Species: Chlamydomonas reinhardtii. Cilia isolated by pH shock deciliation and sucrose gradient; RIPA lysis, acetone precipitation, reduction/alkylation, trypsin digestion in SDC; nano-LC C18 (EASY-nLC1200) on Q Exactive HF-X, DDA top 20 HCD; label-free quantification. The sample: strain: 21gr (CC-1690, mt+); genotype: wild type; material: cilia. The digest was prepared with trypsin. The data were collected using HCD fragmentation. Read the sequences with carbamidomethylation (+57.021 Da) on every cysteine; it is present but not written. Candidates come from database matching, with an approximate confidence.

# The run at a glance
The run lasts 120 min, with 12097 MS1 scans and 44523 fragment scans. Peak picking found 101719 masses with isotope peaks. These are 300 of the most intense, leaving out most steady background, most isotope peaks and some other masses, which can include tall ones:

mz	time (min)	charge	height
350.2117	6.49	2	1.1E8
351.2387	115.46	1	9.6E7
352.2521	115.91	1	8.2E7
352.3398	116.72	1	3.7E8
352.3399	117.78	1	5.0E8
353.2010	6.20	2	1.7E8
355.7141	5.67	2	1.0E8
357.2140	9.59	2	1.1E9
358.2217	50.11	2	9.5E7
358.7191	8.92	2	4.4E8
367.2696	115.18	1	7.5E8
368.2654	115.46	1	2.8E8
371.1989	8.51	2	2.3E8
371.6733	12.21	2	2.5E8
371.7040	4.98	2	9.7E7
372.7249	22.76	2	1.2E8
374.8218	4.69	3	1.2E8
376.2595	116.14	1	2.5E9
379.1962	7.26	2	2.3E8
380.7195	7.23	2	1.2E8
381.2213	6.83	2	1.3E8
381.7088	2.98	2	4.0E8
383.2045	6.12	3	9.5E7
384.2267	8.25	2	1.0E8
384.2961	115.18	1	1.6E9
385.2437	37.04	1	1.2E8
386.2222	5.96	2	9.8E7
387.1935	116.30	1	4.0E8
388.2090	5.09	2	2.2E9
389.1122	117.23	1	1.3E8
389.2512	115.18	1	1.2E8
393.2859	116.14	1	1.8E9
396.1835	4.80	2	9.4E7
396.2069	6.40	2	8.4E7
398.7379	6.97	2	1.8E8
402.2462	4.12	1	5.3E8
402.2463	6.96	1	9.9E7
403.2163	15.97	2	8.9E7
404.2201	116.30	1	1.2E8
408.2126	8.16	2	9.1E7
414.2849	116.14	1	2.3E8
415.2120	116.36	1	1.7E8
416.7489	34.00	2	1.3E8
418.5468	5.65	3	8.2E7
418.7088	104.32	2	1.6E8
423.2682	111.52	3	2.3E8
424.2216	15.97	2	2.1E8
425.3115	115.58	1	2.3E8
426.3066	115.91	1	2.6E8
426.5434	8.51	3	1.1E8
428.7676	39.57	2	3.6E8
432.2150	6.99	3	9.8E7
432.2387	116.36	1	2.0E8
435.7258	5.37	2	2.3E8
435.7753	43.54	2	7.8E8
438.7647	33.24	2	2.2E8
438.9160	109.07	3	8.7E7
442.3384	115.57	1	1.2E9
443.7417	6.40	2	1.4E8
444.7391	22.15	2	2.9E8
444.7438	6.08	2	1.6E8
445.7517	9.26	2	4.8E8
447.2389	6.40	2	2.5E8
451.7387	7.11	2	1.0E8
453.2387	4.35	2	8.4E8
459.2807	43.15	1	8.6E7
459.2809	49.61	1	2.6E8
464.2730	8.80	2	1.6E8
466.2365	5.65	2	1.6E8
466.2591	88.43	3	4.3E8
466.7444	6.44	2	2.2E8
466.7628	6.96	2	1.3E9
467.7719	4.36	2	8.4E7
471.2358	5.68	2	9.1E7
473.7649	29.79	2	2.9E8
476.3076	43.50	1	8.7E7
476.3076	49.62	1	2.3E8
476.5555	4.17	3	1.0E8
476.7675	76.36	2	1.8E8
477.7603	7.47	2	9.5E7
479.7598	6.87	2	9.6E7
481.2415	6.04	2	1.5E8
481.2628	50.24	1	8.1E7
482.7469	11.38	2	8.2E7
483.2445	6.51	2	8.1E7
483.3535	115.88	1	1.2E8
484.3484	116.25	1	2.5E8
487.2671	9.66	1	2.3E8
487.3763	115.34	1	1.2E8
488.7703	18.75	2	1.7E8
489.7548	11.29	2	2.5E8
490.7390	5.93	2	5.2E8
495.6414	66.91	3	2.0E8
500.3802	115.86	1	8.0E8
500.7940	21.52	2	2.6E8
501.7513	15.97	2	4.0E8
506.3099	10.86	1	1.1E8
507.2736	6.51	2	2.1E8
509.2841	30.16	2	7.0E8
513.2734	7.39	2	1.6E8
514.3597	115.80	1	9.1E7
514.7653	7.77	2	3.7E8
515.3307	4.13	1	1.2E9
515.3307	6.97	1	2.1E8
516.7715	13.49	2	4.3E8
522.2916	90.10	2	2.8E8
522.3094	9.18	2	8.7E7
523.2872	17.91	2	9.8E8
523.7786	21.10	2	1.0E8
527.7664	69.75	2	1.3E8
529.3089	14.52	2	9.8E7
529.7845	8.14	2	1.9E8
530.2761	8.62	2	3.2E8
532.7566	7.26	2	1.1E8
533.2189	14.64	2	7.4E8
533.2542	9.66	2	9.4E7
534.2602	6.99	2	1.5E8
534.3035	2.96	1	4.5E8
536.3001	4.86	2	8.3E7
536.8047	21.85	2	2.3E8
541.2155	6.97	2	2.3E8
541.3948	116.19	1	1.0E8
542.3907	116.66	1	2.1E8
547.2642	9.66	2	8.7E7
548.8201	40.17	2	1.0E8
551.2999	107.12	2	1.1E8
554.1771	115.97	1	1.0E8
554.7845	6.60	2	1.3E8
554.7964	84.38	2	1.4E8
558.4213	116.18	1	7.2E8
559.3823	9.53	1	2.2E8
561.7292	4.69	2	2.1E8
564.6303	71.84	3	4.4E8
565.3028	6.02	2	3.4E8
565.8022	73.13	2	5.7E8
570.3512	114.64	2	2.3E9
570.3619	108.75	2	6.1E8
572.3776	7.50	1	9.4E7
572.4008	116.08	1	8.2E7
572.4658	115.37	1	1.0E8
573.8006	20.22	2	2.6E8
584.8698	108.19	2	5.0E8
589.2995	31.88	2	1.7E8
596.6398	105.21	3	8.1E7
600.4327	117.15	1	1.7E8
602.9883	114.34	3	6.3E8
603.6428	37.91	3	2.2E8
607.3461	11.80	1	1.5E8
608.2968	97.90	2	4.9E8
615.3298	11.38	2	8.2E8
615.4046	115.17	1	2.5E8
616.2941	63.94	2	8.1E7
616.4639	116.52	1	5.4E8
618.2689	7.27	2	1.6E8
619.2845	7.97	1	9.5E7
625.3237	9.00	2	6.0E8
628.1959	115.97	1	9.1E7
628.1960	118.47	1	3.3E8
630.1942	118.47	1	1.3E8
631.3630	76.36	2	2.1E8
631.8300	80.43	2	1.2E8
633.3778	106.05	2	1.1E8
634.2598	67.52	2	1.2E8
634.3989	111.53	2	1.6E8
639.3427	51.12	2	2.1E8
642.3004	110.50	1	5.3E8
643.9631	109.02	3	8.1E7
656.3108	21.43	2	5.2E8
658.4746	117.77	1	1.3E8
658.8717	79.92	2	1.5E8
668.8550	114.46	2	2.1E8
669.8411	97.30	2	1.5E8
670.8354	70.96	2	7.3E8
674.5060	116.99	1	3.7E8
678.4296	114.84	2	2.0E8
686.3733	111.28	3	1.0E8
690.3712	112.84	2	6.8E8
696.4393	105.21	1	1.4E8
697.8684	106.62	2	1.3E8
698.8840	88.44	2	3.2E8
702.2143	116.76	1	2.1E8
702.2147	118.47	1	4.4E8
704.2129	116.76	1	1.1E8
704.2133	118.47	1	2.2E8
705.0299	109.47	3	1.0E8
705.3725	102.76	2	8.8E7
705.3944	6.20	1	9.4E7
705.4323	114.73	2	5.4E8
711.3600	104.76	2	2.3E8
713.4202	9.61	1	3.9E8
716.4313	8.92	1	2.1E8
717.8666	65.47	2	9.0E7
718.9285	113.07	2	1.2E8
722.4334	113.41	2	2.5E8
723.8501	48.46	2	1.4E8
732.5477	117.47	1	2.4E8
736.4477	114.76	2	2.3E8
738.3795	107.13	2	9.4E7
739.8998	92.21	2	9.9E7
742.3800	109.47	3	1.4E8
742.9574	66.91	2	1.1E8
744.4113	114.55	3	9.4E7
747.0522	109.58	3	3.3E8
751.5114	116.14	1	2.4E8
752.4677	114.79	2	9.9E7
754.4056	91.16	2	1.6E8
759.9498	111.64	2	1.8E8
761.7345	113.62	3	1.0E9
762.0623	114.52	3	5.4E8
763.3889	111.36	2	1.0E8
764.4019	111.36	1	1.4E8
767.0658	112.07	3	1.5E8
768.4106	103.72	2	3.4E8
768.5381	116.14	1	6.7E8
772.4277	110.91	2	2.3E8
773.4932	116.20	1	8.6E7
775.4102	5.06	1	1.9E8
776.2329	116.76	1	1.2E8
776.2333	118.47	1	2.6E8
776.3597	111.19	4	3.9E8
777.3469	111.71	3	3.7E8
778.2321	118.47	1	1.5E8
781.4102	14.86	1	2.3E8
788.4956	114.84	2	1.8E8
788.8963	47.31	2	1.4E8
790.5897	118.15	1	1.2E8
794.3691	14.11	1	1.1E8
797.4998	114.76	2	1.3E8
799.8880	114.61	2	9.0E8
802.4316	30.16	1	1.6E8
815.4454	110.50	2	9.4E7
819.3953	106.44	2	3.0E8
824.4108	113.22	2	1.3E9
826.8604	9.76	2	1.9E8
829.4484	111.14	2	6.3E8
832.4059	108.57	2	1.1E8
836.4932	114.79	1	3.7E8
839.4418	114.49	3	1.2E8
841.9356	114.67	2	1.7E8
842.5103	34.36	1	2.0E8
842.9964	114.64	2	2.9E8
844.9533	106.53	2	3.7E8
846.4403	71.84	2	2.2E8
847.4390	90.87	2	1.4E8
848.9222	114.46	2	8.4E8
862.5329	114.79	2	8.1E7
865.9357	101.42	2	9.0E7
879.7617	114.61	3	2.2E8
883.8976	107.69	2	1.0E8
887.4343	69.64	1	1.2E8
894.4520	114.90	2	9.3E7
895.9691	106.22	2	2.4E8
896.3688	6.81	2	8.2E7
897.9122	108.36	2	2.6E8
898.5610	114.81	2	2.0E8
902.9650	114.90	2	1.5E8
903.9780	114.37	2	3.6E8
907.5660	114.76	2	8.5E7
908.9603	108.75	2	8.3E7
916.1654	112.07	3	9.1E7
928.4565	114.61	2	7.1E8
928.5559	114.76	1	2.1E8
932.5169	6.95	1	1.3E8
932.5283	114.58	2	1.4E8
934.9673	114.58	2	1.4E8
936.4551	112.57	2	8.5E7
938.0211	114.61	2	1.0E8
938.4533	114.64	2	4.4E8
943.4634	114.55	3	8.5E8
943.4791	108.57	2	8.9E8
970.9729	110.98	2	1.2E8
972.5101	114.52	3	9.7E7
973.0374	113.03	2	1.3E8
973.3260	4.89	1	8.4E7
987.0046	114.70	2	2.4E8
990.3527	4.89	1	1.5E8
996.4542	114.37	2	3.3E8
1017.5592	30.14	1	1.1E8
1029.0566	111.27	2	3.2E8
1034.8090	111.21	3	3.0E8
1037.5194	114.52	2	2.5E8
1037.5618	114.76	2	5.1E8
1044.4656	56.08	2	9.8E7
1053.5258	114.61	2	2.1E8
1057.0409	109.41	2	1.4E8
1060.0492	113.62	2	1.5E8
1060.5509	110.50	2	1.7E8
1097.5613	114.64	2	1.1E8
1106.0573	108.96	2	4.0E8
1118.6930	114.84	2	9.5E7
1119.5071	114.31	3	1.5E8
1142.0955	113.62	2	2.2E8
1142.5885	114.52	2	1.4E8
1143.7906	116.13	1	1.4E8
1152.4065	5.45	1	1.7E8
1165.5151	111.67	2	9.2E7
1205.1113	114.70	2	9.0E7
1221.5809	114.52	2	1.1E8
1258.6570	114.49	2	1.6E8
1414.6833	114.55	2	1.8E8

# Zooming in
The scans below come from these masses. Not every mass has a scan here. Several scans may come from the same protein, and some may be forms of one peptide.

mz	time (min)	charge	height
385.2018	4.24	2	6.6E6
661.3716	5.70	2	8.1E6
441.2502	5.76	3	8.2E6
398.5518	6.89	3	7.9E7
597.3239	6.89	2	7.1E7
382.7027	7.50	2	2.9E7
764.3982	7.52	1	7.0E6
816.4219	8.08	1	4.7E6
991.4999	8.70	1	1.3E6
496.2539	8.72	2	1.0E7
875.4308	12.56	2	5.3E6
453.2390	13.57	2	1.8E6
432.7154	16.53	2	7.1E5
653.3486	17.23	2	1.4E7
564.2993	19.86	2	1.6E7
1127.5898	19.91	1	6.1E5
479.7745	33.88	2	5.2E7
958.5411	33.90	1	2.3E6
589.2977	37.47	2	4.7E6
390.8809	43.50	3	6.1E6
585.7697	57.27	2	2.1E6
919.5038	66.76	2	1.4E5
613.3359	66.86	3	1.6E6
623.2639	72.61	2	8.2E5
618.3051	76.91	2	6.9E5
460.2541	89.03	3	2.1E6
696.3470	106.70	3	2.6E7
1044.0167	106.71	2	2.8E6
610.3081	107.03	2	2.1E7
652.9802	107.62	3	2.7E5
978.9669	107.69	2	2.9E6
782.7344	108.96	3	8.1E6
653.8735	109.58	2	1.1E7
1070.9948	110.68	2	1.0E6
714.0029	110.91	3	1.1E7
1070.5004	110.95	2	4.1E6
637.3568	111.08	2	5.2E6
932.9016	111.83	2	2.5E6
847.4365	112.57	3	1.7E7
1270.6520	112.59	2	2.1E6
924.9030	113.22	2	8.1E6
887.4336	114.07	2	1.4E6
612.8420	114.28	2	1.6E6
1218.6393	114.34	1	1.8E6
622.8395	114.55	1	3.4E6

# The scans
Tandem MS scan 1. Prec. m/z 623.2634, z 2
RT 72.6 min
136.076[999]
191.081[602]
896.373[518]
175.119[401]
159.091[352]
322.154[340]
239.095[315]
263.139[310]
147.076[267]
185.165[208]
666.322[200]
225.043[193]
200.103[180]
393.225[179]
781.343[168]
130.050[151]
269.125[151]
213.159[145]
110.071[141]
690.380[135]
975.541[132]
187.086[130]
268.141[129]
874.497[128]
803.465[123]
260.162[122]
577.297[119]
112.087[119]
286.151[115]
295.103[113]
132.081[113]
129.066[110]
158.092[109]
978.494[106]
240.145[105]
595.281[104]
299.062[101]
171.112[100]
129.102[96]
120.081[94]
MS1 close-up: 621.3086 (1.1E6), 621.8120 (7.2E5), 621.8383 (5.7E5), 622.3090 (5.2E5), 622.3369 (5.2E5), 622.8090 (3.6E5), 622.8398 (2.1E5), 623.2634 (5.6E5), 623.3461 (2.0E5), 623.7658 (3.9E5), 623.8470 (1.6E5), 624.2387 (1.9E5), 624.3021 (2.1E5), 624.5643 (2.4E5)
Potential peptides:
* YWDDASDAFR | 99%
Protein: Dynein, 78 kDa intermediate chain, flagellar outer arm (ODA9, Q39578)
Matched peaks:
mz,ion
112.087,immonium R-NH3
120.081,immonium F
136.076,immonium Y
158.092,y1-NH3
159.091,immonium W
175.119,y1
322.154,a2
393.225,y3
595.281,y5
666.322,y6
781.343,y7
896.373,y8

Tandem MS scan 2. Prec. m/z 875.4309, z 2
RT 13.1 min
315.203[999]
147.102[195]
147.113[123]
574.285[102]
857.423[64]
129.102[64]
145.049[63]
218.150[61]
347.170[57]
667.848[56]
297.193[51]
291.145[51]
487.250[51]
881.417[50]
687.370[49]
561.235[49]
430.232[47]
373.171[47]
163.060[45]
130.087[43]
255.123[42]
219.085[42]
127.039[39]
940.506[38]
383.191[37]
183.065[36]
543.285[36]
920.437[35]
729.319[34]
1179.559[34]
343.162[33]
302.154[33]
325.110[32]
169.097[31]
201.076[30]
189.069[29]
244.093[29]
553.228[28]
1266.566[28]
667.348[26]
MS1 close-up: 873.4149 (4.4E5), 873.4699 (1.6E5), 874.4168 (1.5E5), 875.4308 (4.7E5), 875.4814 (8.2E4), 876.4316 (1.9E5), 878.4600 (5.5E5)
Potential peptides: no reliable match

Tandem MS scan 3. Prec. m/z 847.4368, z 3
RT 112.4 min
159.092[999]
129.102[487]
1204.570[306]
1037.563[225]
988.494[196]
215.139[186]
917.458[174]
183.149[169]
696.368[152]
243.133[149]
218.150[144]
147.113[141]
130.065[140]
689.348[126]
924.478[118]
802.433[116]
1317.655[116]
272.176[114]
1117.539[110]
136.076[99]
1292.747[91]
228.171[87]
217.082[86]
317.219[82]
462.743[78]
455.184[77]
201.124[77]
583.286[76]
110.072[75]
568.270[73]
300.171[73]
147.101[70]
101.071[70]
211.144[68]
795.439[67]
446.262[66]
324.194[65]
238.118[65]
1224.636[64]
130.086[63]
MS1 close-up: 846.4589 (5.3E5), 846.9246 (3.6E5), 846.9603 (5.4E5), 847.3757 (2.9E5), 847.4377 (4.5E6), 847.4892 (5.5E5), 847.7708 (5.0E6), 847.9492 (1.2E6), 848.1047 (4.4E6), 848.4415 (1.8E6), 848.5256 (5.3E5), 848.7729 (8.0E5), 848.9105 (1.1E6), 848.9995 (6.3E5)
Potential peptides:
* EIVKPDNQLWLSEADLNEEVAK | 99%
Protein: Dynein, 78 kDa intermediate chain, flagellar outer arm (ODA9, Q39578)
Matched peaks:
mz,ion
101.071,immonium Q
129.102,y1-H2O
130.086,y1-NH3
147.113,y1
159.092,immonium W
201.124,y2-NH3
215.139,a2
217.082,internal SE
218.150,y2
228.171,internal VK
243.133,b2
272.176,internal LW-CO
300.171,internal LW
317.219,y3
324.194,b3-H2O
446.262,y4
462.743,b8^2
568.270,internal PDNQL
689.348,y6
802.433,y7
917.458,y8
924.478,b8
988.494,y9
1037.563,b9
1117.539,y10
1204.570,y11
1317.655,y12

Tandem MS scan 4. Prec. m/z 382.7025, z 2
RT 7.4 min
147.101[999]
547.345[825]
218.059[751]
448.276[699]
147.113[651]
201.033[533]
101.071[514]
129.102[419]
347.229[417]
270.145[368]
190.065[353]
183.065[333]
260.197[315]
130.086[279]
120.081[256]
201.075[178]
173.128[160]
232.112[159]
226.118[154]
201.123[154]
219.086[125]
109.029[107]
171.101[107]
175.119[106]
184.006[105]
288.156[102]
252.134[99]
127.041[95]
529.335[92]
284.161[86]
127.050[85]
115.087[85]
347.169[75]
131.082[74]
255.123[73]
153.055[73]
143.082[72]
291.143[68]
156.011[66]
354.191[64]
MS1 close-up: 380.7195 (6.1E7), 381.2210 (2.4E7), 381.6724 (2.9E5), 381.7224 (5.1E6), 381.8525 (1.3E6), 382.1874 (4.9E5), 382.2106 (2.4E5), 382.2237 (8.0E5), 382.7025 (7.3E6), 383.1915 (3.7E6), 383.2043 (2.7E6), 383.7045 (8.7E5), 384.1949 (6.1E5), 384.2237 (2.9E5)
Potential peptides:
* GCVTSLK | 99%
Protein: Dynein, 78 kDa intermediate chain, flagellar outer arm (ODA9, Q39578)
Matched peaks:
mz,ion
129.102,y1-H2O
130.086,y1-NH3
147.113,y1
173.128,internal VT-CO
190.065,a2
201.123,internal VT
218.059,b2
260.197,y2
270.145,internal VTS-H2O
288.156,internal VTS
347.229,y3
354.191,y6^2
448.276,y4
529.335,y5-H2O
547.345,y5

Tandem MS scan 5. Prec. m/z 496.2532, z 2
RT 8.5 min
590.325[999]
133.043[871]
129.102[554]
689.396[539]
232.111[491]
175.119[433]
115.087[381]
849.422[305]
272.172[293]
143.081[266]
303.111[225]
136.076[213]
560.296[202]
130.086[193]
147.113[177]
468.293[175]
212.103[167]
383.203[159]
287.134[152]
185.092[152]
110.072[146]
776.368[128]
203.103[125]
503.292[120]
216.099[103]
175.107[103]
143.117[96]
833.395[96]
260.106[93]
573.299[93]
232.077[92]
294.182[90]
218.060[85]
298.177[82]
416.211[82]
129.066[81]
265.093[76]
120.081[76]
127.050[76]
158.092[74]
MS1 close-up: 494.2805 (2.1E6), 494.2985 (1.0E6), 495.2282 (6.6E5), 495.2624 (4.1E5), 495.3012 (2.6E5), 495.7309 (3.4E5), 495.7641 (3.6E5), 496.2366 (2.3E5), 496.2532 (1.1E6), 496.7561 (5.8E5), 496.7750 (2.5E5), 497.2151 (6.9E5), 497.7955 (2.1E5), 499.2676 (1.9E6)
Potential peptides:
* AACVSNTIR | 99%
Protein: Elongin-C (CHLRE_01g061442v5, A8JCS9)
Matched peaks:
mz,ion
115.087,a2
133.043,immonium C(cam)
143.081,b2
158.092,y1-NH3
175.119,y1
303.111,b3
416.211,y7-H2O^2
503.292,y4
573.299,y5-NH3
590.325,y5
689.396,y6
849.422,y7

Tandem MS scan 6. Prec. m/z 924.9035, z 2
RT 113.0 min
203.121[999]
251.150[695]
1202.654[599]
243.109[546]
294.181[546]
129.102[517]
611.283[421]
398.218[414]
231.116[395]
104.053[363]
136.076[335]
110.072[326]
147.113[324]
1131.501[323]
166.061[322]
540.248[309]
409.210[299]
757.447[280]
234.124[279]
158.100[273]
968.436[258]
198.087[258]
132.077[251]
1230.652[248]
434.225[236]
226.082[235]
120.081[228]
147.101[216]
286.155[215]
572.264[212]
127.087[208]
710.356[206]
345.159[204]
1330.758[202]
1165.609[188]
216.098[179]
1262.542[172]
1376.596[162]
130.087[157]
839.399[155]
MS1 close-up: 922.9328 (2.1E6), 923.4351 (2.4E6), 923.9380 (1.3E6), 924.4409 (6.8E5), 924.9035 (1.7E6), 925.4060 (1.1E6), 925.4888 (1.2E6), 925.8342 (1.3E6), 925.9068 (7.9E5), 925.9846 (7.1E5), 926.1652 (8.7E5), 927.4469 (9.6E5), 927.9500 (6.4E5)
Potential peptides:
* MVNQNMYEEVAMDFK | 99%
Protein: Dynein, 78 kDa intermediate chain, flagellar outer arm (ODA9, Q39578)
Matched peaks:
mz,ion
104.053,immonium M
120.081,immonium F
129.102,y1-H2O
130.087,y1-NH3
136.076,immonium Y
147.113,y1
203.121,a2
231.116,b2
243.109,internal NQ
294.181,y2
345.159,b3
409.210,y3
540.248,y4
611.283,y5
710.356,y6
839.399,y7
968.436,y8
1131.501,y9
1262.542,y10
1376.596,y11

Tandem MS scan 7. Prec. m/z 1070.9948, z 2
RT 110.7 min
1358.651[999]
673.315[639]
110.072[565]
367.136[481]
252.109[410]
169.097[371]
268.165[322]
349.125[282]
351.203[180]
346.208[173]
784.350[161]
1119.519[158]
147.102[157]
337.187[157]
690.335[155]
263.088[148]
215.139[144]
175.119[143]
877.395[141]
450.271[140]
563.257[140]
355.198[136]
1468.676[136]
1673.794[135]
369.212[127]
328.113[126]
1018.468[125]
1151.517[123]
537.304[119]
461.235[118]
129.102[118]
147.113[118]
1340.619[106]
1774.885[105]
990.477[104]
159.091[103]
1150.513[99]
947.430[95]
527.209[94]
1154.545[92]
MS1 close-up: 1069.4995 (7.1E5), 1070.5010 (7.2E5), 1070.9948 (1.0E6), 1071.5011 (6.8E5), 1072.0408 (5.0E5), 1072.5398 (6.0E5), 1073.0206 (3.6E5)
Potential peptides: no reliable match

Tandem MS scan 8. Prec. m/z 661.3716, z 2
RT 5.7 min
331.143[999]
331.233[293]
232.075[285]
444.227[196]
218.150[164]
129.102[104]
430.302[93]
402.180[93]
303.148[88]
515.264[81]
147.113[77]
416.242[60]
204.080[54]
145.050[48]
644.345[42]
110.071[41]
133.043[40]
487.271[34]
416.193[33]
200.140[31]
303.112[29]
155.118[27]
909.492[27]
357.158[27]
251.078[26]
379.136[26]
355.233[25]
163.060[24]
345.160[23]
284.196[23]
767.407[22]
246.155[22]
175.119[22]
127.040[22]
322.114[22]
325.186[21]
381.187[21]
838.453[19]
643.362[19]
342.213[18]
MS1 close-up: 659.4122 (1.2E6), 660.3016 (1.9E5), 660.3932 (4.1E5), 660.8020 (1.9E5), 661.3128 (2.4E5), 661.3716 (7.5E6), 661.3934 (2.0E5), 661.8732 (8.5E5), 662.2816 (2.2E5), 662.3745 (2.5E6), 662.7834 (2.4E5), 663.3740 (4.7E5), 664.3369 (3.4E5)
Potential peptides:
* KAAAAAAAAGAAHAAK | 90%
Protein: a variant or close relative of Dynein, 78 kDa intermediate chain, flagellar outer arm (ODA9, Q39578)
Matched peaks:
mz,ion
110.071,immonium H
129.102,y1-H2O
147.113,y1
200.140,b2
218.150,y2
325.186,b4-NH3
342.213,b4
838.453,y10
909.492,y11

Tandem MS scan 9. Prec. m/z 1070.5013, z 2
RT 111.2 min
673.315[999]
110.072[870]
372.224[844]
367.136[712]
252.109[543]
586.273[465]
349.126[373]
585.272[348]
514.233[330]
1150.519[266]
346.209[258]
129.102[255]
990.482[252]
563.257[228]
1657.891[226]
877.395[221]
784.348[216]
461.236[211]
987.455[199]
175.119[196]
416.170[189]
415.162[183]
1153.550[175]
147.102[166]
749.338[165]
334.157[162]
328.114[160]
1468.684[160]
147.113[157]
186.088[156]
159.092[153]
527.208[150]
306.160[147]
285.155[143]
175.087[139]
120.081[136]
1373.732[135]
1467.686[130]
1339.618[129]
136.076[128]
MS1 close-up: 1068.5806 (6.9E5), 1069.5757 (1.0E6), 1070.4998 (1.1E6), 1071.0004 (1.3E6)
Potential peptides:
* HNDPVWQIYWQPDDAQK | 99%
Protein: a variant or close relative of Dynein, 78 kDa intermediate chain, flagellar outer arm (ODA9, Q39578)
Matched peaks:
mz,ion
110.072,immonium H
129.102,y1-H2O
136.076,immonium Y
147.113,y1
159.092,immonium W
252.109,b2
328.114,internal PDD
346.209,y3
349.126,b3-H2O
367.136,b3
461.236,y4
527.208,internal PDDAQ
563.257,b5
673.315,y6
749.338,b6
784.348,y7-NH3
877.395,b7
987.455,y8
990.482,b8
1150.519,y9
1153.550,b9
1339.618,b10
1467.686,b11
1468.684,b11+i

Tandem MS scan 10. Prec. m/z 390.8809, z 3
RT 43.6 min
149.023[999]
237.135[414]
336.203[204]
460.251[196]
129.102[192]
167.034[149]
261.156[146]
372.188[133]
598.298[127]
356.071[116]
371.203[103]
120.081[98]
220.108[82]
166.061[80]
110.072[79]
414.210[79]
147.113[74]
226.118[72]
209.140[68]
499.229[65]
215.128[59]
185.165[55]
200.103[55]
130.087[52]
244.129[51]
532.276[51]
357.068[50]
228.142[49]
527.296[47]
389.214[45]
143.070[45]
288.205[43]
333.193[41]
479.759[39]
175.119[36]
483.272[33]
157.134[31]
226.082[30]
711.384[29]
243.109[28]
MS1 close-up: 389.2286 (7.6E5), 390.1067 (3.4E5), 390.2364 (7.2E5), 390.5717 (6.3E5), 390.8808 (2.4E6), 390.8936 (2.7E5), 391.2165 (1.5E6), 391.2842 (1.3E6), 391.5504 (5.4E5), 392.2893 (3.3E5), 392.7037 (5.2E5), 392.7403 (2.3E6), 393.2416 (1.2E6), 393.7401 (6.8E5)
Potential peptides:
* VHVFDLAQNK | 99%
Protein: Dynein, 78 kDa intermediate chain, flagellar outer arm (ODA9, Q39578)
Matched peaks:
mz,ion
110.072,immonium H
120.081,immonium F
129.102,y1-H2O
130.087,y1-NH3
147.113,y1
200.103,internal AQ
209.140,a2
237.135,b2
243.109,internal QN
244.129,y2-NH3
261.156,y2
336.203,b3
371.203,y3-H2O
372.188,y3-NH3
389.214,y3
460.251,y4
483.272,b4
499.229,internal HVFD
598.298,b5
711.384,b6

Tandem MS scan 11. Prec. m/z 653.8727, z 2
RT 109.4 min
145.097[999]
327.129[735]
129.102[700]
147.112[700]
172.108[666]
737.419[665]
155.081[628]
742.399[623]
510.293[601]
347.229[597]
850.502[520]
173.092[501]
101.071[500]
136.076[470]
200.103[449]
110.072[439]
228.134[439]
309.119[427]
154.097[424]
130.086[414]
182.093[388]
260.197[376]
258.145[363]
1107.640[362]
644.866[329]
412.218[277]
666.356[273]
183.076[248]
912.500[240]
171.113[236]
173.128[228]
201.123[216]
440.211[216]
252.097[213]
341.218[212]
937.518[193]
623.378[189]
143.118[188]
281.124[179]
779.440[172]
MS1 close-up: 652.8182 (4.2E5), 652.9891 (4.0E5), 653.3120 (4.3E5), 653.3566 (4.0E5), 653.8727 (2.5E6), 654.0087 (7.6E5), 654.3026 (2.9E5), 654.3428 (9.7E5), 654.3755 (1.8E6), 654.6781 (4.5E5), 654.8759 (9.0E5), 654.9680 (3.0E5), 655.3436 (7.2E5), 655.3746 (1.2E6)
Potential peptides:
* QASGLINIYSLK | 99%
Protein: Dynein, 78 kDa intermediate chain, flagellar outer arm (ODA9, Q39578)
Matched peaks:
mz,ion
101.071,a1
129.102,y1-H2O
130.086,y1-NH3
136.076,immonium Y
143.118,internal GL-CO
147.112,y1
171.113,internal GL
172.108,a2
173.128,internal SL-CO
182.093,b2-H2O
183.076,b2-NH3
200.103,b2
201.123,internal SL
228.134,internal IN
258.145,internal SGL
260.197,y2
327.129,b4-NH3
341.218,internal LIN
347.229,y3
440.211,b5-NH3
510.293,y4
623.378,y5
644.866,precursor-H2O^2
666.356,b7-H2O
737.419,y6
779.440,b8-H2O
850.502,y7
1107.640,y10

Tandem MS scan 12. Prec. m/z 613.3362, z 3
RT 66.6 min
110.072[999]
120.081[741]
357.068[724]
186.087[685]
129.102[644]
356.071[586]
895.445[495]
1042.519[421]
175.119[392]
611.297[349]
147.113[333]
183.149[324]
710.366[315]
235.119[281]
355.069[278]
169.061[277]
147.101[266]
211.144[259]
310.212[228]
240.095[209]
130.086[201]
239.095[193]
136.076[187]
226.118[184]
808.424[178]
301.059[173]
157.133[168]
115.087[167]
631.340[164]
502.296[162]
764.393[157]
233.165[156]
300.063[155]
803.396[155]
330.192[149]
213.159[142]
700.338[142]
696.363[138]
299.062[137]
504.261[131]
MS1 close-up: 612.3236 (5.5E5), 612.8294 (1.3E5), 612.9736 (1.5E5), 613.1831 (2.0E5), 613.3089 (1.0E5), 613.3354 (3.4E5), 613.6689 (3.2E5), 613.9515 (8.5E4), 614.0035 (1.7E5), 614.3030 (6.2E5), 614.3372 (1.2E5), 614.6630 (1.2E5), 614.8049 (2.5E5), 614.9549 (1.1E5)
Potential peptides:
* HPIVLVGDDKGCVTSLK | 90%
Protein: Dynein, 78 kDa intermediate chain, flagellar outer arm (ODA9, Q39578)
Matched peaks:
mz,ion
110.072,immonium H
129.102,y1-H2O
130.086,y1-NH3
147.113,y1
235.119,b2
330.192,b3-H2O
504.261,y9^2
696.363,y13^2
764.393,y7

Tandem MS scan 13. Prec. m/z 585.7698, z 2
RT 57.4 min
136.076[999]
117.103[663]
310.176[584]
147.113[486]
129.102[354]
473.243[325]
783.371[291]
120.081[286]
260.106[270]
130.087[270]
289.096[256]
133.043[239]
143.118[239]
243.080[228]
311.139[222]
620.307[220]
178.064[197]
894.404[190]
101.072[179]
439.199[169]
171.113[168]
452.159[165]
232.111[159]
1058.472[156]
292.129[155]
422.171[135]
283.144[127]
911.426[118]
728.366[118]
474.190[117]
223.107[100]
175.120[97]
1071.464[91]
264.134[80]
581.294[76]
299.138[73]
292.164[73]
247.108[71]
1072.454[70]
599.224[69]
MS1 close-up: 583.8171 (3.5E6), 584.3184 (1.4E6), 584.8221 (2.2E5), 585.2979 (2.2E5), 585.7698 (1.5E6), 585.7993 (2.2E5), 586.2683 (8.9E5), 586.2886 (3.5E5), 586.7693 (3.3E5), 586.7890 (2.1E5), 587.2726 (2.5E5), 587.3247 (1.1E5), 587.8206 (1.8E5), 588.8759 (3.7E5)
Potential peptides:
* VCQYFYYK | 99%
Protein: Elongin-C (CHLRE_01g061442v5, A8JCS9)
Matched peaks:
mz,ion
101.072,immonium Q
120.081,immonium F
129.102,y1-H2O
130.087,y1-NH3
133.043,immonium C(cam)
136.076,immonium Y
147.113,y1
232.111,a2
260.106,b2
264.134,internal QY-CO
283.144,internal YF-CO
289.096,internal CQ
292.129,internal QY
292.164,y2-H2O
310.176,y2
311.139,internal YF
439.199,internal QYF
452.159,internal CQY
473.243,y3
599.224,internal CQYF
620.307,y4
783.371,y5
894.404,y6-NH3
911.426,y6
1071.464,y7

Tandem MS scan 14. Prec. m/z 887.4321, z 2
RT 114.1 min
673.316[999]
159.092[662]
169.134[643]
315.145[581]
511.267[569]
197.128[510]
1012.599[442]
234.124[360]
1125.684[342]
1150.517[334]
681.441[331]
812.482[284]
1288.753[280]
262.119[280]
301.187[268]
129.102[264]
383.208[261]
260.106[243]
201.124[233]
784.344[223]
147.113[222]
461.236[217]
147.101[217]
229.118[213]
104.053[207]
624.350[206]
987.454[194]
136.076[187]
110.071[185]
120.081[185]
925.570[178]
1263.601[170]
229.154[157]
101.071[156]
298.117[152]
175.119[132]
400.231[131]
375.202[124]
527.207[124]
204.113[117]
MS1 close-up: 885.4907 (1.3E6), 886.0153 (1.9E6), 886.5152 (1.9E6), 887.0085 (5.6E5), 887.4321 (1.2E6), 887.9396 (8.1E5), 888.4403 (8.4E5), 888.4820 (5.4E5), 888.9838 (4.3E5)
Against scan 9, this peptide measures about 366.14 Da lighter. Recurring here: that scan's y1, y4, y6, y8 and y9. Shifted by that mass: that scan's b6 to 383.208 (b3 here), b7 to 511.267 (b4 here), b8 to 624.350 (b5 here).
Potential peptides:
* PVWQIYWQPDDAQK | 99%
Protein: Dynein, 78 kDa intermediate chain, flagellar outer arm (ODA9, Q39578)
Matched peaks:
mz,ion
101.071,immonium Q
129.102,y1-H2O
136.076,immonium Y
147.113,y1
159.092,immonium W
169.134,a2
197.128,b2
315.145,internal WQ
383.208,b3
461.236,y4
511.267,b4
527.207,internal PDDAQ
624.350,b5
673.316,y6
784.344,y7-NH3
987.454,y8
1150.517,y9
1263.601,y10

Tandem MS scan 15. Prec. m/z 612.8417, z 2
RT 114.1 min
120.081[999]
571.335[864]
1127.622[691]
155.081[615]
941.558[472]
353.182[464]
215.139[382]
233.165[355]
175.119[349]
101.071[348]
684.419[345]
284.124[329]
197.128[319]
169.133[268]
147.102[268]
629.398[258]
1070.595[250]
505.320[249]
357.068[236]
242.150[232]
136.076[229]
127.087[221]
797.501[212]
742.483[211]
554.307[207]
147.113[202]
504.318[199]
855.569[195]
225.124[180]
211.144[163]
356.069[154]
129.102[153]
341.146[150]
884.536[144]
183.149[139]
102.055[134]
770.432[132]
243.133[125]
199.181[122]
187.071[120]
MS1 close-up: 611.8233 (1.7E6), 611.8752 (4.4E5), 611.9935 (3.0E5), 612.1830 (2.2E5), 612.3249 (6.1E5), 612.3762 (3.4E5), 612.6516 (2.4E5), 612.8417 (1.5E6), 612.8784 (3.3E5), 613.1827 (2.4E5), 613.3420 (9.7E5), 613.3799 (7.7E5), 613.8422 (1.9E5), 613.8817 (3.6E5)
Potential peptides:
* PGEGSLLPLWR | 99%
Protein: Dynein, 78 kDa intermediate chain, flagellar outer arm (ODA9, Q39578)
Matched peaks:
mz,ion
102.055,immonium E
127.087,a2
155.081,b2
175.119,y1
183.149,internal LP-CO
187.071,internal GE
211.144,internal LP
284.124,b3
341.146,b4
554.307,y4-NH3
571.335,y4
684.419,y5
797.501,y6
884.536,y7
941.558,y8
1070.595,y9
1127.622,y10

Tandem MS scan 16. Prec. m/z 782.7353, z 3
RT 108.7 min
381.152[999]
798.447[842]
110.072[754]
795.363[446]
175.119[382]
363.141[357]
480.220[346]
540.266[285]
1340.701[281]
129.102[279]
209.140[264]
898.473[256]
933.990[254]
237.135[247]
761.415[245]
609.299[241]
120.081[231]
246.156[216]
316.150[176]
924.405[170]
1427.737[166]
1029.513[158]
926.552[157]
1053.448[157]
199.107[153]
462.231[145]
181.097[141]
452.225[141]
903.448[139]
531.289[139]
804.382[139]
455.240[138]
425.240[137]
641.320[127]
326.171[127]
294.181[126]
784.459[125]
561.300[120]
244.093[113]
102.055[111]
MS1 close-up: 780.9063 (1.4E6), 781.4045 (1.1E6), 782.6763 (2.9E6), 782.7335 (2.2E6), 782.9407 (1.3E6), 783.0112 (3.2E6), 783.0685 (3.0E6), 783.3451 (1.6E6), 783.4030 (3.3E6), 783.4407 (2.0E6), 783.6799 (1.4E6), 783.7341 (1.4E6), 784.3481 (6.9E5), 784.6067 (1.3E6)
Potential peptides:
* NEHVPTLQSPTLMHSLGTLDR | 99%
Protein: Dynein, 78 kDa intermediate chain, flagellar outer arm (ODA9, Q39578)
Matched peaks:
mz,ion
102.055,immonium E
110.072,immonium H
175.119,y1
181.097,internal PT-H2O
199.107,internal PT
209.140,internal HV-CO
237.135,internal HV
244.093,b2
363.141,b3-H2O
381.152,b3
452.225,a4
480.220,b4
561.300,y5
761.415,y7
898.473,y8
933.990,y17^2
1029.513,y9
1340.701,y12
1427.737,y13
Likely co-fragmented peptide: AFVHWYVGEGM[Oxidation]EEGEFSEAR/3 at m/z 782.68, with y2 246.156, b4 455.240, y4 462.231, y5 609.299, b5 641.320, y7 795.363, b6 804.382, b7 903.448, y8 924.405, y9 1053.448

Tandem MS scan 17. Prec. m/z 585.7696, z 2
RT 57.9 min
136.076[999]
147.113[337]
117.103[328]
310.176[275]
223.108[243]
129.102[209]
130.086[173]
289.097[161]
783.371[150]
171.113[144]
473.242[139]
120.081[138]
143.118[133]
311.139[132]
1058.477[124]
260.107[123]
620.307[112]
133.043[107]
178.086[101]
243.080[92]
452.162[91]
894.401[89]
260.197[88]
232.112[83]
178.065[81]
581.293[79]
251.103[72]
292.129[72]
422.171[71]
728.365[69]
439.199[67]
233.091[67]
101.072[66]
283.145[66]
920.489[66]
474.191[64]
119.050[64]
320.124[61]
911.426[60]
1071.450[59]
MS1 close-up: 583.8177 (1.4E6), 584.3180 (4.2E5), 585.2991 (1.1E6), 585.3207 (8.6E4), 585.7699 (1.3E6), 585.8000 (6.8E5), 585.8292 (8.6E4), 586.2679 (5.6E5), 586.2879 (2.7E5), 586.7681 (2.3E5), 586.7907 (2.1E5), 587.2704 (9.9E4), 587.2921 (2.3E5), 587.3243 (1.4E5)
Same precursor as scan 13. Recurring here: scan 13's b2, y1, y2, y3, y4, y5, y6 and y7.
Potential peptides:
* VCQYFYYK | 99%
Protein: Elongin-C (CHLRE_01g061442v5, A8JCS9)
Matched peaks:
mz,ion
101.072,immonium Q
120.081,immonium F
129.102,y1-H2O
130.086,y1-NH3
133.043,immonium C(cam)
136.076,immonium Y
147.113,y1
232.112,a2
260.107,b2
283.145,internal YF-CO
289.097,internal CQ
292.129,internal QY
310.176,y2
311.139,internal YF
439.199,internal QYF
452.162,internal CQY
473.242,y3
620.307,y4
783.371,y5
894.401,y6-NH3
911.426,y6
1071.450,y7

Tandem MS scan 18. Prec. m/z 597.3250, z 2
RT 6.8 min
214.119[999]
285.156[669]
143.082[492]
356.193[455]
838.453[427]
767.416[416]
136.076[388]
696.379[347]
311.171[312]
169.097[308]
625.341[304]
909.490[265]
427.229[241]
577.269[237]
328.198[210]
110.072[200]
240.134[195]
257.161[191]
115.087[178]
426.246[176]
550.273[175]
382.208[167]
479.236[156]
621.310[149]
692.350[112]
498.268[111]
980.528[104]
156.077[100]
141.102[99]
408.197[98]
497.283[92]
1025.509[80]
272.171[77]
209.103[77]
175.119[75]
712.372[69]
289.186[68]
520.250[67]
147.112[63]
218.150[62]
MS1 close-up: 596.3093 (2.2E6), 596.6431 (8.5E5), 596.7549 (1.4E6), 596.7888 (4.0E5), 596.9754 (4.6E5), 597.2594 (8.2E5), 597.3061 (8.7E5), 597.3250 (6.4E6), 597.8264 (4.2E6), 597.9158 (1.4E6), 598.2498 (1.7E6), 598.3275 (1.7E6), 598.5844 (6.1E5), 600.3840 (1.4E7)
Against scan 8, the neutral mass is about 128.09 Da lighter. Shared peaks include scan 8's y1, y2, y10 and y11. Moved by the same mass: that scan's b4 to 214.119 (b3 here).
Potential peptides:
* AAAAAAAAGAAHAAK | 99%
Protein: a variant or close relative of Dynein, 78 kDa intermediate chain, flagellar outer arm (ODA9, Q39578)
Matched peaks:
mz,ion
110.072,immonium H
115.087,a2
143.082,b2
147.112,y1
209.103,internal AH
214.119,b3
218.150,y2
257.161,a4
285.156,b4
289.186,y3
328.198,a5
356.193,b5
426.246,y4
427.229,b6
497.283,y5
498.268,b7
625.341,y7
696.379,y8
767.416,y9
838.453,y10
909.490,y11
980.528,y12

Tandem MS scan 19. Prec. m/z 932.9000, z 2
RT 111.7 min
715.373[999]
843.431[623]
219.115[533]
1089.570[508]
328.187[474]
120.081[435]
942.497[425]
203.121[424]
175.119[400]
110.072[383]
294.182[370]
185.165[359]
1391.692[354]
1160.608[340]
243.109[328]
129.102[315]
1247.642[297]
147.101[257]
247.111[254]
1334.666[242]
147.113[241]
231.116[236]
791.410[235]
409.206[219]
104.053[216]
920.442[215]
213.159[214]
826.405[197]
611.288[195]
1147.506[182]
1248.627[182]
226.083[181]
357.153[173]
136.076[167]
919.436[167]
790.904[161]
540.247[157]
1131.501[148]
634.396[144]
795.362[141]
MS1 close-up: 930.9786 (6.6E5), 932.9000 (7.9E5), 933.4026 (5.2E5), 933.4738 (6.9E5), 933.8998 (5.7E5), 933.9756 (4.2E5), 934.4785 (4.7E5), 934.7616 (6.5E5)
Compared with scan 6, this peptide measures about 15.99 Da heavier. Recurring here: scan 6's b2, y1, y2, y3, y4, y5 and y9.
Potential peptides:
* MVNQNM[Oxidation]YEEVAMDFK | 95%
Protein: Dynein, 78 kDa intermediate chain, flagellar outer arm (ODA9, Q39578)
Matched peaks:
mz,ion
104.053,immonium M
120.081,immonium F
129.102,y1-H2O
136.076,immonium Y
147.113,y1
203.121,a2
231.116,b2
294.182,y2
357.153,internal NQN
409.206,y3
540.247,y4
611.288,y5
1131.501,y9

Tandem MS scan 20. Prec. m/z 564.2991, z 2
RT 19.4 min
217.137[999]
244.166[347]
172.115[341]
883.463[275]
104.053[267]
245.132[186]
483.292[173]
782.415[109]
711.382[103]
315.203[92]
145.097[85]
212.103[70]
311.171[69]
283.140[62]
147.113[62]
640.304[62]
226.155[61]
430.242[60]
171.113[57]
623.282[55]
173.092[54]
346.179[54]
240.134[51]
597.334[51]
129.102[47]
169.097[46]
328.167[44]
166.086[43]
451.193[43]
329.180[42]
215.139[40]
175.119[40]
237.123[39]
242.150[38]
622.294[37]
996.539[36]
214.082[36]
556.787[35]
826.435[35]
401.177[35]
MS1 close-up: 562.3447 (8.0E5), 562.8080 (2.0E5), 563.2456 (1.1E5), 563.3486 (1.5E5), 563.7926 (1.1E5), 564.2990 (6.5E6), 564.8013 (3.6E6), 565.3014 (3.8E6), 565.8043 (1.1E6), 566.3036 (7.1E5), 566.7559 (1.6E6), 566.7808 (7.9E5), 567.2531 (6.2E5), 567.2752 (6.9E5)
Potential peptides:
* MLTANNPAAPK | 99%
Protein: Dynein, 78 kDa intermediate chain, flagellar outer arm (ODA9, Q39578)
Matched peaks:
mz,ion
104.053,immonium M
129.102,y1-H2O
145.097,internal TA-CO
147.113,y1
169.097,internal PA
173.092,internal TA
212.103,internal NP
215.139,internal LT
217.137,a2
226.155,y2-H2O
240.134,internal PAA
242.150,y5^2
244.166,y2
245.132,b2
283.140,internal NPA
315.203,y3
328.167,b3-H2O
346.179,b3
401.177,internal TANN
483.292,y5
597.334,y6
711.382,y7
782.415,y8
883.463,y9
996.539,y10

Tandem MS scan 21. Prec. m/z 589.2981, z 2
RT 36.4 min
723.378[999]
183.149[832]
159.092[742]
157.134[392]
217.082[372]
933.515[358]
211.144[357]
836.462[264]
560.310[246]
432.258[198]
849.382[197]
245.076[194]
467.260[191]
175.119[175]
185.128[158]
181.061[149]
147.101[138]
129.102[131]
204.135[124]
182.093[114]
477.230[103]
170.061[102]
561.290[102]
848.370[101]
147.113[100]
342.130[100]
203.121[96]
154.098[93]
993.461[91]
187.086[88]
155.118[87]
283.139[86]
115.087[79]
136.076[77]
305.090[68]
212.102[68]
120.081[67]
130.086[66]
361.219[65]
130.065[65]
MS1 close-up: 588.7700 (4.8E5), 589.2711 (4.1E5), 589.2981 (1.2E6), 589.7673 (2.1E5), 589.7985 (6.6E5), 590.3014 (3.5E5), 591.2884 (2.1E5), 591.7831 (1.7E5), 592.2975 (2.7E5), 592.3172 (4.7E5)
Potential peptides:
* DEPIYQASVR | 99%
Protein: Dynein, 78 kDa intermediate chain, flagellar outer arm (ODA9, Q39578)
Matched peaks:
mz,ion
136.076,immonium Y
175.119,y1
183.149,internal PI-CO
211.144,internal PI
217.082,a2
245.076,b2
342.130,b3
361.219,y3
432.258,y4
467.260,y8^2
560.310,y5
723.378,y6
836.462,y7
933.515,y8

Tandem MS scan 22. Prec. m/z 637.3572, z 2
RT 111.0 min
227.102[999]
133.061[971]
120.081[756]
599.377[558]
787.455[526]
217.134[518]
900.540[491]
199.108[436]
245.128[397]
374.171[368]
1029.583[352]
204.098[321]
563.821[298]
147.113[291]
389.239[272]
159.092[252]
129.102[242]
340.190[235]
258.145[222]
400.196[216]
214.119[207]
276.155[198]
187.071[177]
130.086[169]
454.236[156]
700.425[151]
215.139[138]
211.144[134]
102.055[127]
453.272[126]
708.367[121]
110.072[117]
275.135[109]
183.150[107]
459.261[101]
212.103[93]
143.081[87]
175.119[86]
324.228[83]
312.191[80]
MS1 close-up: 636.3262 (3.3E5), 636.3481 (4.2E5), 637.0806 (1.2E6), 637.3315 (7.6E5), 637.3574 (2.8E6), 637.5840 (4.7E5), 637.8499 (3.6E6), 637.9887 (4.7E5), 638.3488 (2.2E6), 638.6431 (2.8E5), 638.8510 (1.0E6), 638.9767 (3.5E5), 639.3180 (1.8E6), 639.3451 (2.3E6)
Potential peptides:
* FPEISTPILEK | 99%
Protein: Elongin-C (CHLRE_01g061442v5, A8JCS9)
Matched peaks:
mz,ion
102.055,immonium E
120.081,immonium F
129.102,y1-H2O
130.086,y1-NH3
147.113,y1
183.150,internal PI-CO
199.108,internal TP
211.144,internal PI
217.134,a2
227.102,internal PE
245.128,b2
258.145,y2-H2O
276.155,y2
312.191,internal TPI
324.228,internal PIL
374.171,b3
389.239,y3
453.272,internal PILE
563.821,y10^2
599.377,y5
700.425,y6
787.455,y7
900.540,y8
1029.583,y9

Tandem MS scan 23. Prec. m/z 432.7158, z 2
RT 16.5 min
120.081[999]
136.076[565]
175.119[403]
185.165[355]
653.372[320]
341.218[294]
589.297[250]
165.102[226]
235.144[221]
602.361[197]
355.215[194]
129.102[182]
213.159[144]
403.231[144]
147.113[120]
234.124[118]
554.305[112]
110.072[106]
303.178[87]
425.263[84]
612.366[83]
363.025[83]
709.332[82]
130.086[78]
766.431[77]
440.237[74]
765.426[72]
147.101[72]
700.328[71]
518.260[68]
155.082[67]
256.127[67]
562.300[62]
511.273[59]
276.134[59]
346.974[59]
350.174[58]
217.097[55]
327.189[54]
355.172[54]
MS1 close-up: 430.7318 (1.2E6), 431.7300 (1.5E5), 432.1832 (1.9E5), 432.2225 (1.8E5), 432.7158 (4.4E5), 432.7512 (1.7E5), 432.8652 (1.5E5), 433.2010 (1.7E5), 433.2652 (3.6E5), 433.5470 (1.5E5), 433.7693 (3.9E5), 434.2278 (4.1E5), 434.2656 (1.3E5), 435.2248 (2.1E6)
Potential peptides:
* FQADIDR | 95%
Protein: Dynein, 78 kDa intermediate chain, flagellar outer arm (ODA9, Q39578)
Matched peaks:
mz,ion
120.081,immonium F
175.119,y1
276.134,b2
350.174,y6-H2O^2
403.231,y3
518.260,y4
589.297,y5
700.328,y6-NH3

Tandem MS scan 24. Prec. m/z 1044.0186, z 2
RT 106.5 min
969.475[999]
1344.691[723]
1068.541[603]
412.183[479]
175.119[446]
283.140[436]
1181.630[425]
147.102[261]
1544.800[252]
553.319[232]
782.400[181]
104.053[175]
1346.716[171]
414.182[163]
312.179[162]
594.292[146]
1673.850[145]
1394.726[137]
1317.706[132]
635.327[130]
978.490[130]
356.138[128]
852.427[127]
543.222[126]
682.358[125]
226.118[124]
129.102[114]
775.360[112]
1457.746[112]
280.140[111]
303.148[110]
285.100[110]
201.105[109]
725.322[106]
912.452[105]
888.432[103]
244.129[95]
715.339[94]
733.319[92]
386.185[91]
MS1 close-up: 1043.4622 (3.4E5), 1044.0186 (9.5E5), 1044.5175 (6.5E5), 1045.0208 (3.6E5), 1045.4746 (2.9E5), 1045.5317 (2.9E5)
Potential peptides:
* MPGQESIYLVGTEEGAIHR | 99%
Protein: Dynein, 78 kDa intermediate chain, flagellar outer arm (ODA9, Q39578)
Matched peaks:
mz,ion
104.053,immonium M
175.119,y1
201.105,a2
283.140,internal PGQ
312.179,y2
386.185,a4
412.183,internal PGQE
414.182,b4
543.222,b5
553.319,y5
682.358,y6
725.322,b7-H2O
912.452,y8
969.475,y9
978.490,y18^2
1068.541,y10
1181.630,y11
1344.691,y12
1544.800,y14
1673.850,y15

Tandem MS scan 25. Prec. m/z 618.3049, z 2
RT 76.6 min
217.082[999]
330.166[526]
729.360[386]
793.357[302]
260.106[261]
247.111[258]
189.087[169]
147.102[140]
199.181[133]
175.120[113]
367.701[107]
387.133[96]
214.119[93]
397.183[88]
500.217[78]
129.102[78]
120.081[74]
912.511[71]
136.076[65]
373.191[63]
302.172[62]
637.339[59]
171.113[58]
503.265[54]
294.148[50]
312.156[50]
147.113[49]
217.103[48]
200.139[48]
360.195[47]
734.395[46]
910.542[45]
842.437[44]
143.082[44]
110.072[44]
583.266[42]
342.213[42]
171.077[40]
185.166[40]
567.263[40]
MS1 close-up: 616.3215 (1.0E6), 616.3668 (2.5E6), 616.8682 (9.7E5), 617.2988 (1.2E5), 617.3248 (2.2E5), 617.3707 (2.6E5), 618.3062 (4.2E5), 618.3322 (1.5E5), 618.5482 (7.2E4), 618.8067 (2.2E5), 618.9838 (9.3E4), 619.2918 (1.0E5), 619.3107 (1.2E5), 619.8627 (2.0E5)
Potential peptides:
* SELIPECLM[Oxidation]K | 99%
Protein: Dynein, 78 kDa intermediate chain, flagellar outer arm (ODA9, Q39578)
Matched peaks:
mz,ion
129.102,y1-H2O
147.113,y1
189.087,a2
217.082,b2
294.148,y2
302.172,a3
312.156,b3-H2O
330.166,b3
387.133,internal PEC
397.183,y6^2
500.217,internal IPEC
503.265,y4-CH4SO
567.263,y4
729.360,y6-CH4SO
793.357,y6

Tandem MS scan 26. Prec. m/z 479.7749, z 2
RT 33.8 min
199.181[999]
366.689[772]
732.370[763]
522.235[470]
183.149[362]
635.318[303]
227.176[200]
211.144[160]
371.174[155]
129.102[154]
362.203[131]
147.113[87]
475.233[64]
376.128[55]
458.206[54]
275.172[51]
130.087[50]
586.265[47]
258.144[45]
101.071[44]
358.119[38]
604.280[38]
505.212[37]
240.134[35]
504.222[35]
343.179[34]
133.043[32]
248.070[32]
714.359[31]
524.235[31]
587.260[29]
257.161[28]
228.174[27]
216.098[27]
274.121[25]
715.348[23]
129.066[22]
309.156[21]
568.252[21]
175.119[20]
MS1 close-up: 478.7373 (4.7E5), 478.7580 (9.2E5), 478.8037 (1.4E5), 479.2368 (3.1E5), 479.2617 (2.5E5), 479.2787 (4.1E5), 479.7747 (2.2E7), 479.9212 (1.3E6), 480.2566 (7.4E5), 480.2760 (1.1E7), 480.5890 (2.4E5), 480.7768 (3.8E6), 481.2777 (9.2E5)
Potential peptides:
* LLPLCSQK | 99%
Protein: Dynein, 78 kDa intermediate chain, flagellar outer arm (ODA9, Q39578)
Matched peaks:
mz,ion
101.071,immonium Q
129.102,y1-H2O
130.087,y1-NH3
133.043,immonium C(cam)
147.113,y1
183.149,internal LP-CO
199.181,a2
211.144,internal LP
216.098,internal SQ
227.176,b2
248.070,internal CS
257.161,y2-H2O
258.144,y2-NH3
274.121,internal LC
275.172,y2
309.156,y5-H2O^2
358.119,internal CSQ-H2O
362.203,y3
366.689,y6^2
371.174,internal PLC
376.128,internal CSQ
458.206,internal PLCS
504.222,y4-H2O
505.212,y4-NH3
522.235,y4
586.265,internal PLCSQ
635.318,y5
714.359,y6-H2O
715.348,y6-NH3
732.370,y6

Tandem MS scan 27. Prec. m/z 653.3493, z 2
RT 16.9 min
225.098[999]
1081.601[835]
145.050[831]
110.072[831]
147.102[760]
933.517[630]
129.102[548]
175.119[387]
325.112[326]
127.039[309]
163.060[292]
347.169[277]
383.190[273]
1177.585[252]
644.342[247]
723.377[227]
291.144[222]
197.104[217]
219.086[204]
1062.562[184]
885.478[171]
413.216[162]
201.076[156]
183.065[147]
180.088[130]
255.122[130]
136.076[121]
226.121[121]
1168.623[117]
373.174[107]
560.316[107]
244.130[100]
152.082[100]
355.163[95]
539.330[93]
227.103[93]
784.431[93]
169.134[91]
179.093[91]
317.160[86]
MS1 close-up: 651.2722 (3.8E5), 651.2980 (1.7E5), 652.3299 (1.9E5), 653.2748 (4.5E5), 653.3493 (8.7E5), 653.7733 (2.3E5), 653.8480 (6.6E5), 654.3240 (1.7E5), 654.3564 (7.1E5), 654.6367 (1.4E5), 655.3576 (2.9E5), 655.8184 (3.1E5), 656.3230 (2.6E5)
Relative to scan 21, the neutral mass is about 128.10 Da heavier. Recurring here: that scan's y1, y5, y6 and y8. Moved by the same mass: scan 21's b2 to 373.174 (b3 here).
Potential peptides:
* KDEPIYQASVR | 90%
Protein: Dynein, 78 kDa intermediate chain, flagellar outer arm (ODA9, Q39578)
Matched peaks:
mz,ion
136.076,immonium Y
175.119,y1
226.121,b2-H2O
227.103,b2-NH3
244.130,b2
355.163,b3-H2O
373.174,b3
560.316,y5
644.342,precursor-H2O^2
723.377,y6
933.517,y8
1062.562,y9
1177.585,y10

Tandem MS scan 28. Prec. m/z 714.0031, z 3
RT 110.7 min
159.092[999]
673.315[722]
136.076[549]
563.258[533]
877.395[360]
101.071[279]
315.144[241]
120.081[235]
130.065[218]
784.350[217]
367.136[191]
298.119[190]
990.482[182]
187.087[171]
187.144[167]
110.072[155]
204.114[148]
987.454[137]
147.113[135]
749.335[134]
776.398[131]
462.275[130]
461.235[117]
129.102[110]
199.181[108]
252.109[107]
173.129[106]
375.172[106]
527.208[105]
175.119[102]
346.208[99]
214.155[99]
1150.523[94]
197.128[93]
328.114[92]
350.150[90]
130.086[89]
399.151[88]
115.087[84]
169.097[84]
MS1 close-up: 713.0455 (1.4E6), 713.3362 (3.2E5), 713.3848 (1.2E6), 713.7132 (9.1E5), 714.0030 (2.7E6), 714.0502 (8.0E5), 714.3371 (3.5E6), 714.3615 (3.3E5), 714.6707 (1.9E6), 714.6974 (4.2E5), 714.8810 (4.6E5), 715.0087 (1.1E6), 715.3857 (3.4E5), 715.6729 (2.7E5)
The same neutral mass as scan 9, at another charge. The peaks in common include that scan's b7, b8, y1, y3, y4, y6, y8 and y9.
Potential peptides:
* HNDPVWQIYWQPDDAQK | 99%
Protein: a variant or close relative of Dynein, 78 kDa intermediate chain, flagellar outer arm (ODA9, Q39578)
Matched peaks:
mz,ion
101.071,immonium Q
110.072,immonium H
129.102,y1-H2O
130.086,y1-NH3
136.076,immonium Y
147.113,y1
159.092,immonium W
197.128,internal PV
252.109,b2
315.144,internal WQ
328.114,internal PDD
346.208,y3
350.150,internal YW
367.136,b3
375.172,b6^2
399.151,internal PDDA
461.235,y4
527.208,internal PDDAQ
563.258,b5
673.315,y6
749.335,b6
784.350,y7-NH3
877.395,b7
987.454,y8
990.482,b8
1150.523,y9

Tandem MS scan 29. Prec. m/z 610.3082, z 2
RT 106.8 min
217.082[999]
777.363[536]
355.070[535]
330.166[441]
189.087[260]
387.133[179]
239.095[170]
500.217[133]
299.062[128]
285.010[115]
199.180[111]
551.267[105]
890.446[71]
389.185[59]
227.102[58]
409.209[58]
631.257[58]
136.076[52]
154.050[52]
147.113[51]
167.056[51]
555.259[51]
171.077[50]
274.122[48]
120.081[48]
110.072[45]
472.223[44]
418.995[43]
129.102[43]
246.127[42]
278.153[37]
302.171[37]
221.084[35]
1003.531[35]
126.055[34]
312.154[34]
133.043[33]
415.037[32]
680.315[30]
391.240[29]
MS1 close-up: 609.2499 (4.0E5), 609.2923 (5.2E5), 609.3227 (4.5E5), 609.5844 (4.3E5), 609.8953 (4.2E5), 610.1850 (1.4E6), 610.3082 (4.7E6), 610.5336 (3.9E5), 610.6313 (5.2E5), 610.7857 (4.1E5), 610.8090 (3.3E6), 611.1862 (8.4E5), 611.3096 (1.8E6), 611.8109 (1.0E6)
Compared with scan 25, this peptide measures about 15.99 Da lighter. The peaks in common include scan 25's b2, b3 and y1. Moved by the same mass, divided by the ion's charge: scan 25's y2 to 278.153, y4 to 551.267, y6 to 777.363, y6^2 to 389.185.
Potential peptides:
* SELIPECLMK | 99%
Protein: Dynein, 78 kDa intermediate chain, flagellar outer arm (ODA9, Q39578)
Matched peaks:
mz,ion
129.102,y1-H2O
133.043,immonium C(cam)
147.113,y1
189.087,a2
217.082,b2
227.102,internal PE
246.127,internal CL-CO
274.122,internal CL
278.153,y2
302.171,a3
312.154,b3-H2O
330.166,b3
387.133,internal PEC
389.185,y6^2
391.240,y3
500.217,internal IPEC
551.267,y4
631.257,internal PECLM
680.315,y5
777.363,y6
890.446,y7
1003.531,y8

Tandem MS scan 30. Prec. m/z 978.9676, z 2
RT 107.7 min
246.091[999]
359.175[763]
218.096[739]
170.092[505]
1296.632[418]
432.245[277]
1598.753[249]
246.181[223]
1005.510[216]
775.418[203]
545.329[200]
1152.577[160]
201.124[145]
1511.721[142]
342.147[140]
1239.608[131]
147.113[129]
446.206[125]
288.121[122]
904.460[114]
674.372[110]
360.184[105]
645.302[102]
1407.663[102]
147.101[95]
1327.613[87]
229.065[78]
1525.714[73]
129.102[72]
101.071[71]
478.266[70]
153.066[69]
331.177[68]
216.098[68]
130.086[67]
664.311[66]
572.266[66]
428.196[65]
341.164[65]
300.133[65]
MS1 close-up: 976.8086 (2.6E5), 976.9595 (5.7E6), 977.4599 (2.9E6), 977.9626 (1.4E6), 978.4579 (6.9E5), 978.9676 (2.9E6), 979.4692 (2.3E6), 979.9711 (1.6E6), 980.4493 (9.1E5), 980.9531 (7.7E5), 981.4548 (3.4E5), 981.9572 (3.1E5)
Potential peptides:
* NMLSSQGSFTETELGEVK | 99%
Protein: Elongin-C (CHLRE_01g061442v5, A8JCS9)
Matched peaks:
mz,ion
101.071,immonium Q
129.102,y1-H2O
130.086,y1-NH3
147.113,y1
201.124,internal LS
216.098,internal SQ
218.096,a2
229.065,b2-NH3
246.091,b2
246.181,y2
331.177,a3
341.164,b3-H2O
342.147,b3-NH3
359.175,b3
428.196,b4-H2O
432.245,y4
446.206,b4
545.329,y5
674.372,y6
775.418,y7
904.460,y8
1005.510,y9
1152.577,y10
1239.608,y11
1296.632,y12
1407.663,y13-NH3
1511.721,y14
1598.753,y15

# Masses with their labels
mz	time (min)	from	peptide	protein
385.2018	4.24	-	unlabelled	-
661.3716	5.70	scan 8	KAAAAAAAAGAAHAAK	a variant or close relative of ODA9
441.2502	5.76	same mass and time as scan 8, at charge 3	KAAAAAAAAGAAHAAK	a variant or close relative of ODA9
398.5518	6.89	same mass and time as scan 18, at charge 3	AAAAAAAAGAAHAAK	a variant or close relative of ODA9
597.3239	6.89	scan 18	AAAAAAAAGAAHAAK	a variant or close relative of ODA9
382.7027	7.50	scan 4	GCVTSLK	ODA9
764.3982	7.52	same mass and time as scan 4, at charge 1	GCVTSLK	ODA9
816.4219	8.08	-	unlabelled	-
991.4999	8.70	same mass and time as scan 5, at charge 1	AACVSNTIR	Elongin-C (A8JCS9)
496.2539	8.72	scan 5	AACVSNTIR	Elongin-C (A8JCS9)
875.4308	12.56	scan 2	unlabelled	-
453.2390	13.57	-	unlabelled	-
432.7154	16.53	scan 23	FQADIDR	ODA9
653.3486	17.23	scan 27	KDEPIYQASVR	ODA9
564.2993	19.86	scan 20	MLTANNPAAPK	ODA9
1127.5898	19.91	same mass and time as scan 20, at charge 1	MLTANNPAAPK	ODA9
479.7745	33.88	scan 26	LLPLCSQK	ODA9
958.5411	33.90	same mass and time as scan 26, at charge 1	LLPLCSQK	ODA9
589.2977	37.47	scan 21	DEPIYQASVR	ODA9
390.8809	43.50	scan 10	VHVFDLAQNK	ODA9
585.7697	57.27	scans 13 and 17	VCQYFYYK	Elongin-C (A8JCS9)
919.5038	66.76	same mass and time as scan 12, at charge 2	HPIVLVGDDKGCVTSLK	ODA9
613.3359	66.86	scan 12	HPIVLVGDDKGCVTSLK	ODA9
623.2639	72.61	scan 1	YWDDASDAFR	ODA9
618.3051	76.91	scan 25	SELIPECLM[Oxidation]K	ODA9
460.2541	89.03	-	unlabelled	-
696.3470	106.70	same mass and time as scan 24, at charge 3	MPGQESIYLVGTEEGAIHR	ODA9
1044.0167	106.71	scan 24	MPGQESIYLVGTEEGAIHR	ODA9
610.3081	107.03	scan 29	SELIPECLMK	ODA9
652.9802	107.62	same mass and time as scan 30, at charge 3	NMLSSQGSFTETELGEVK	Elongin-C (A8JCS9)
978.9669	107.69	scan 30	NMLSSQGSFTETELGEVK	Elongin-C (A8JCS9)
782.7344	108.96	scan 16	NEHVPTLQSPTLMHSLGTLDR	ODA9
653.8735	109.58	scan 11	QASGLINIYSLK	ODA9
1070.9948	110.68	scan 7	unlabelled	-
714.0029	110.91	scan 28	HNDPVWQIYWQPDDAQK	a variant or close relative of ODA9
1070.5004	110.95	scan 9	HNDPVWQIYWQPDDAQK	a variant or close relative of ODA9
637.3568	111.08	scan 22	FPEISTPILEK	Elongin-C (A8JCS9)
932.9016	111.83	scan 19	MVNQNM[Oxidation]YEEVAMDFK	ODA9
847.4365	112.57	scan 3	EIVKPDNQLWLSEADLNEEVAK	ODA9
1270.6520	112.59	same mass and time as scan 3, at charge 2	EIVKPDNQLWLSEADLNEEVAK	ODA9
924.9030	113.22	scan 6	MVNQNMYEEVAMDFK	ODA9
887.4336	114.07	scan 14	PVWQIYWQPDDAQK	ODA9
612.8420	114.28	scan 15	PGEGSLLPLWR	ODA9
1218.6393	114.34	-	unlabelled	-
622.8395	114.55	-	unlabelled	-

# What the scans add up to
- Scans 1, 3, 4, 6, 8, 9, 10, 11, 12, 14, 15, 16, 18, 19, 20, 21, 23, 24, 25, 26, 27, 28 and 29: 20 peptides of Dynein, 78 kDa intermediate chain, flagellar outer arm (ODA9, Q39578) or of its close relatives.
- Scans 5, 13, 17, 22 and 30: 4 peptides of Elongin-C (CHLRE_01g061442v5, A8JCS9). These scans cover residues 22-67 of its 100 residues.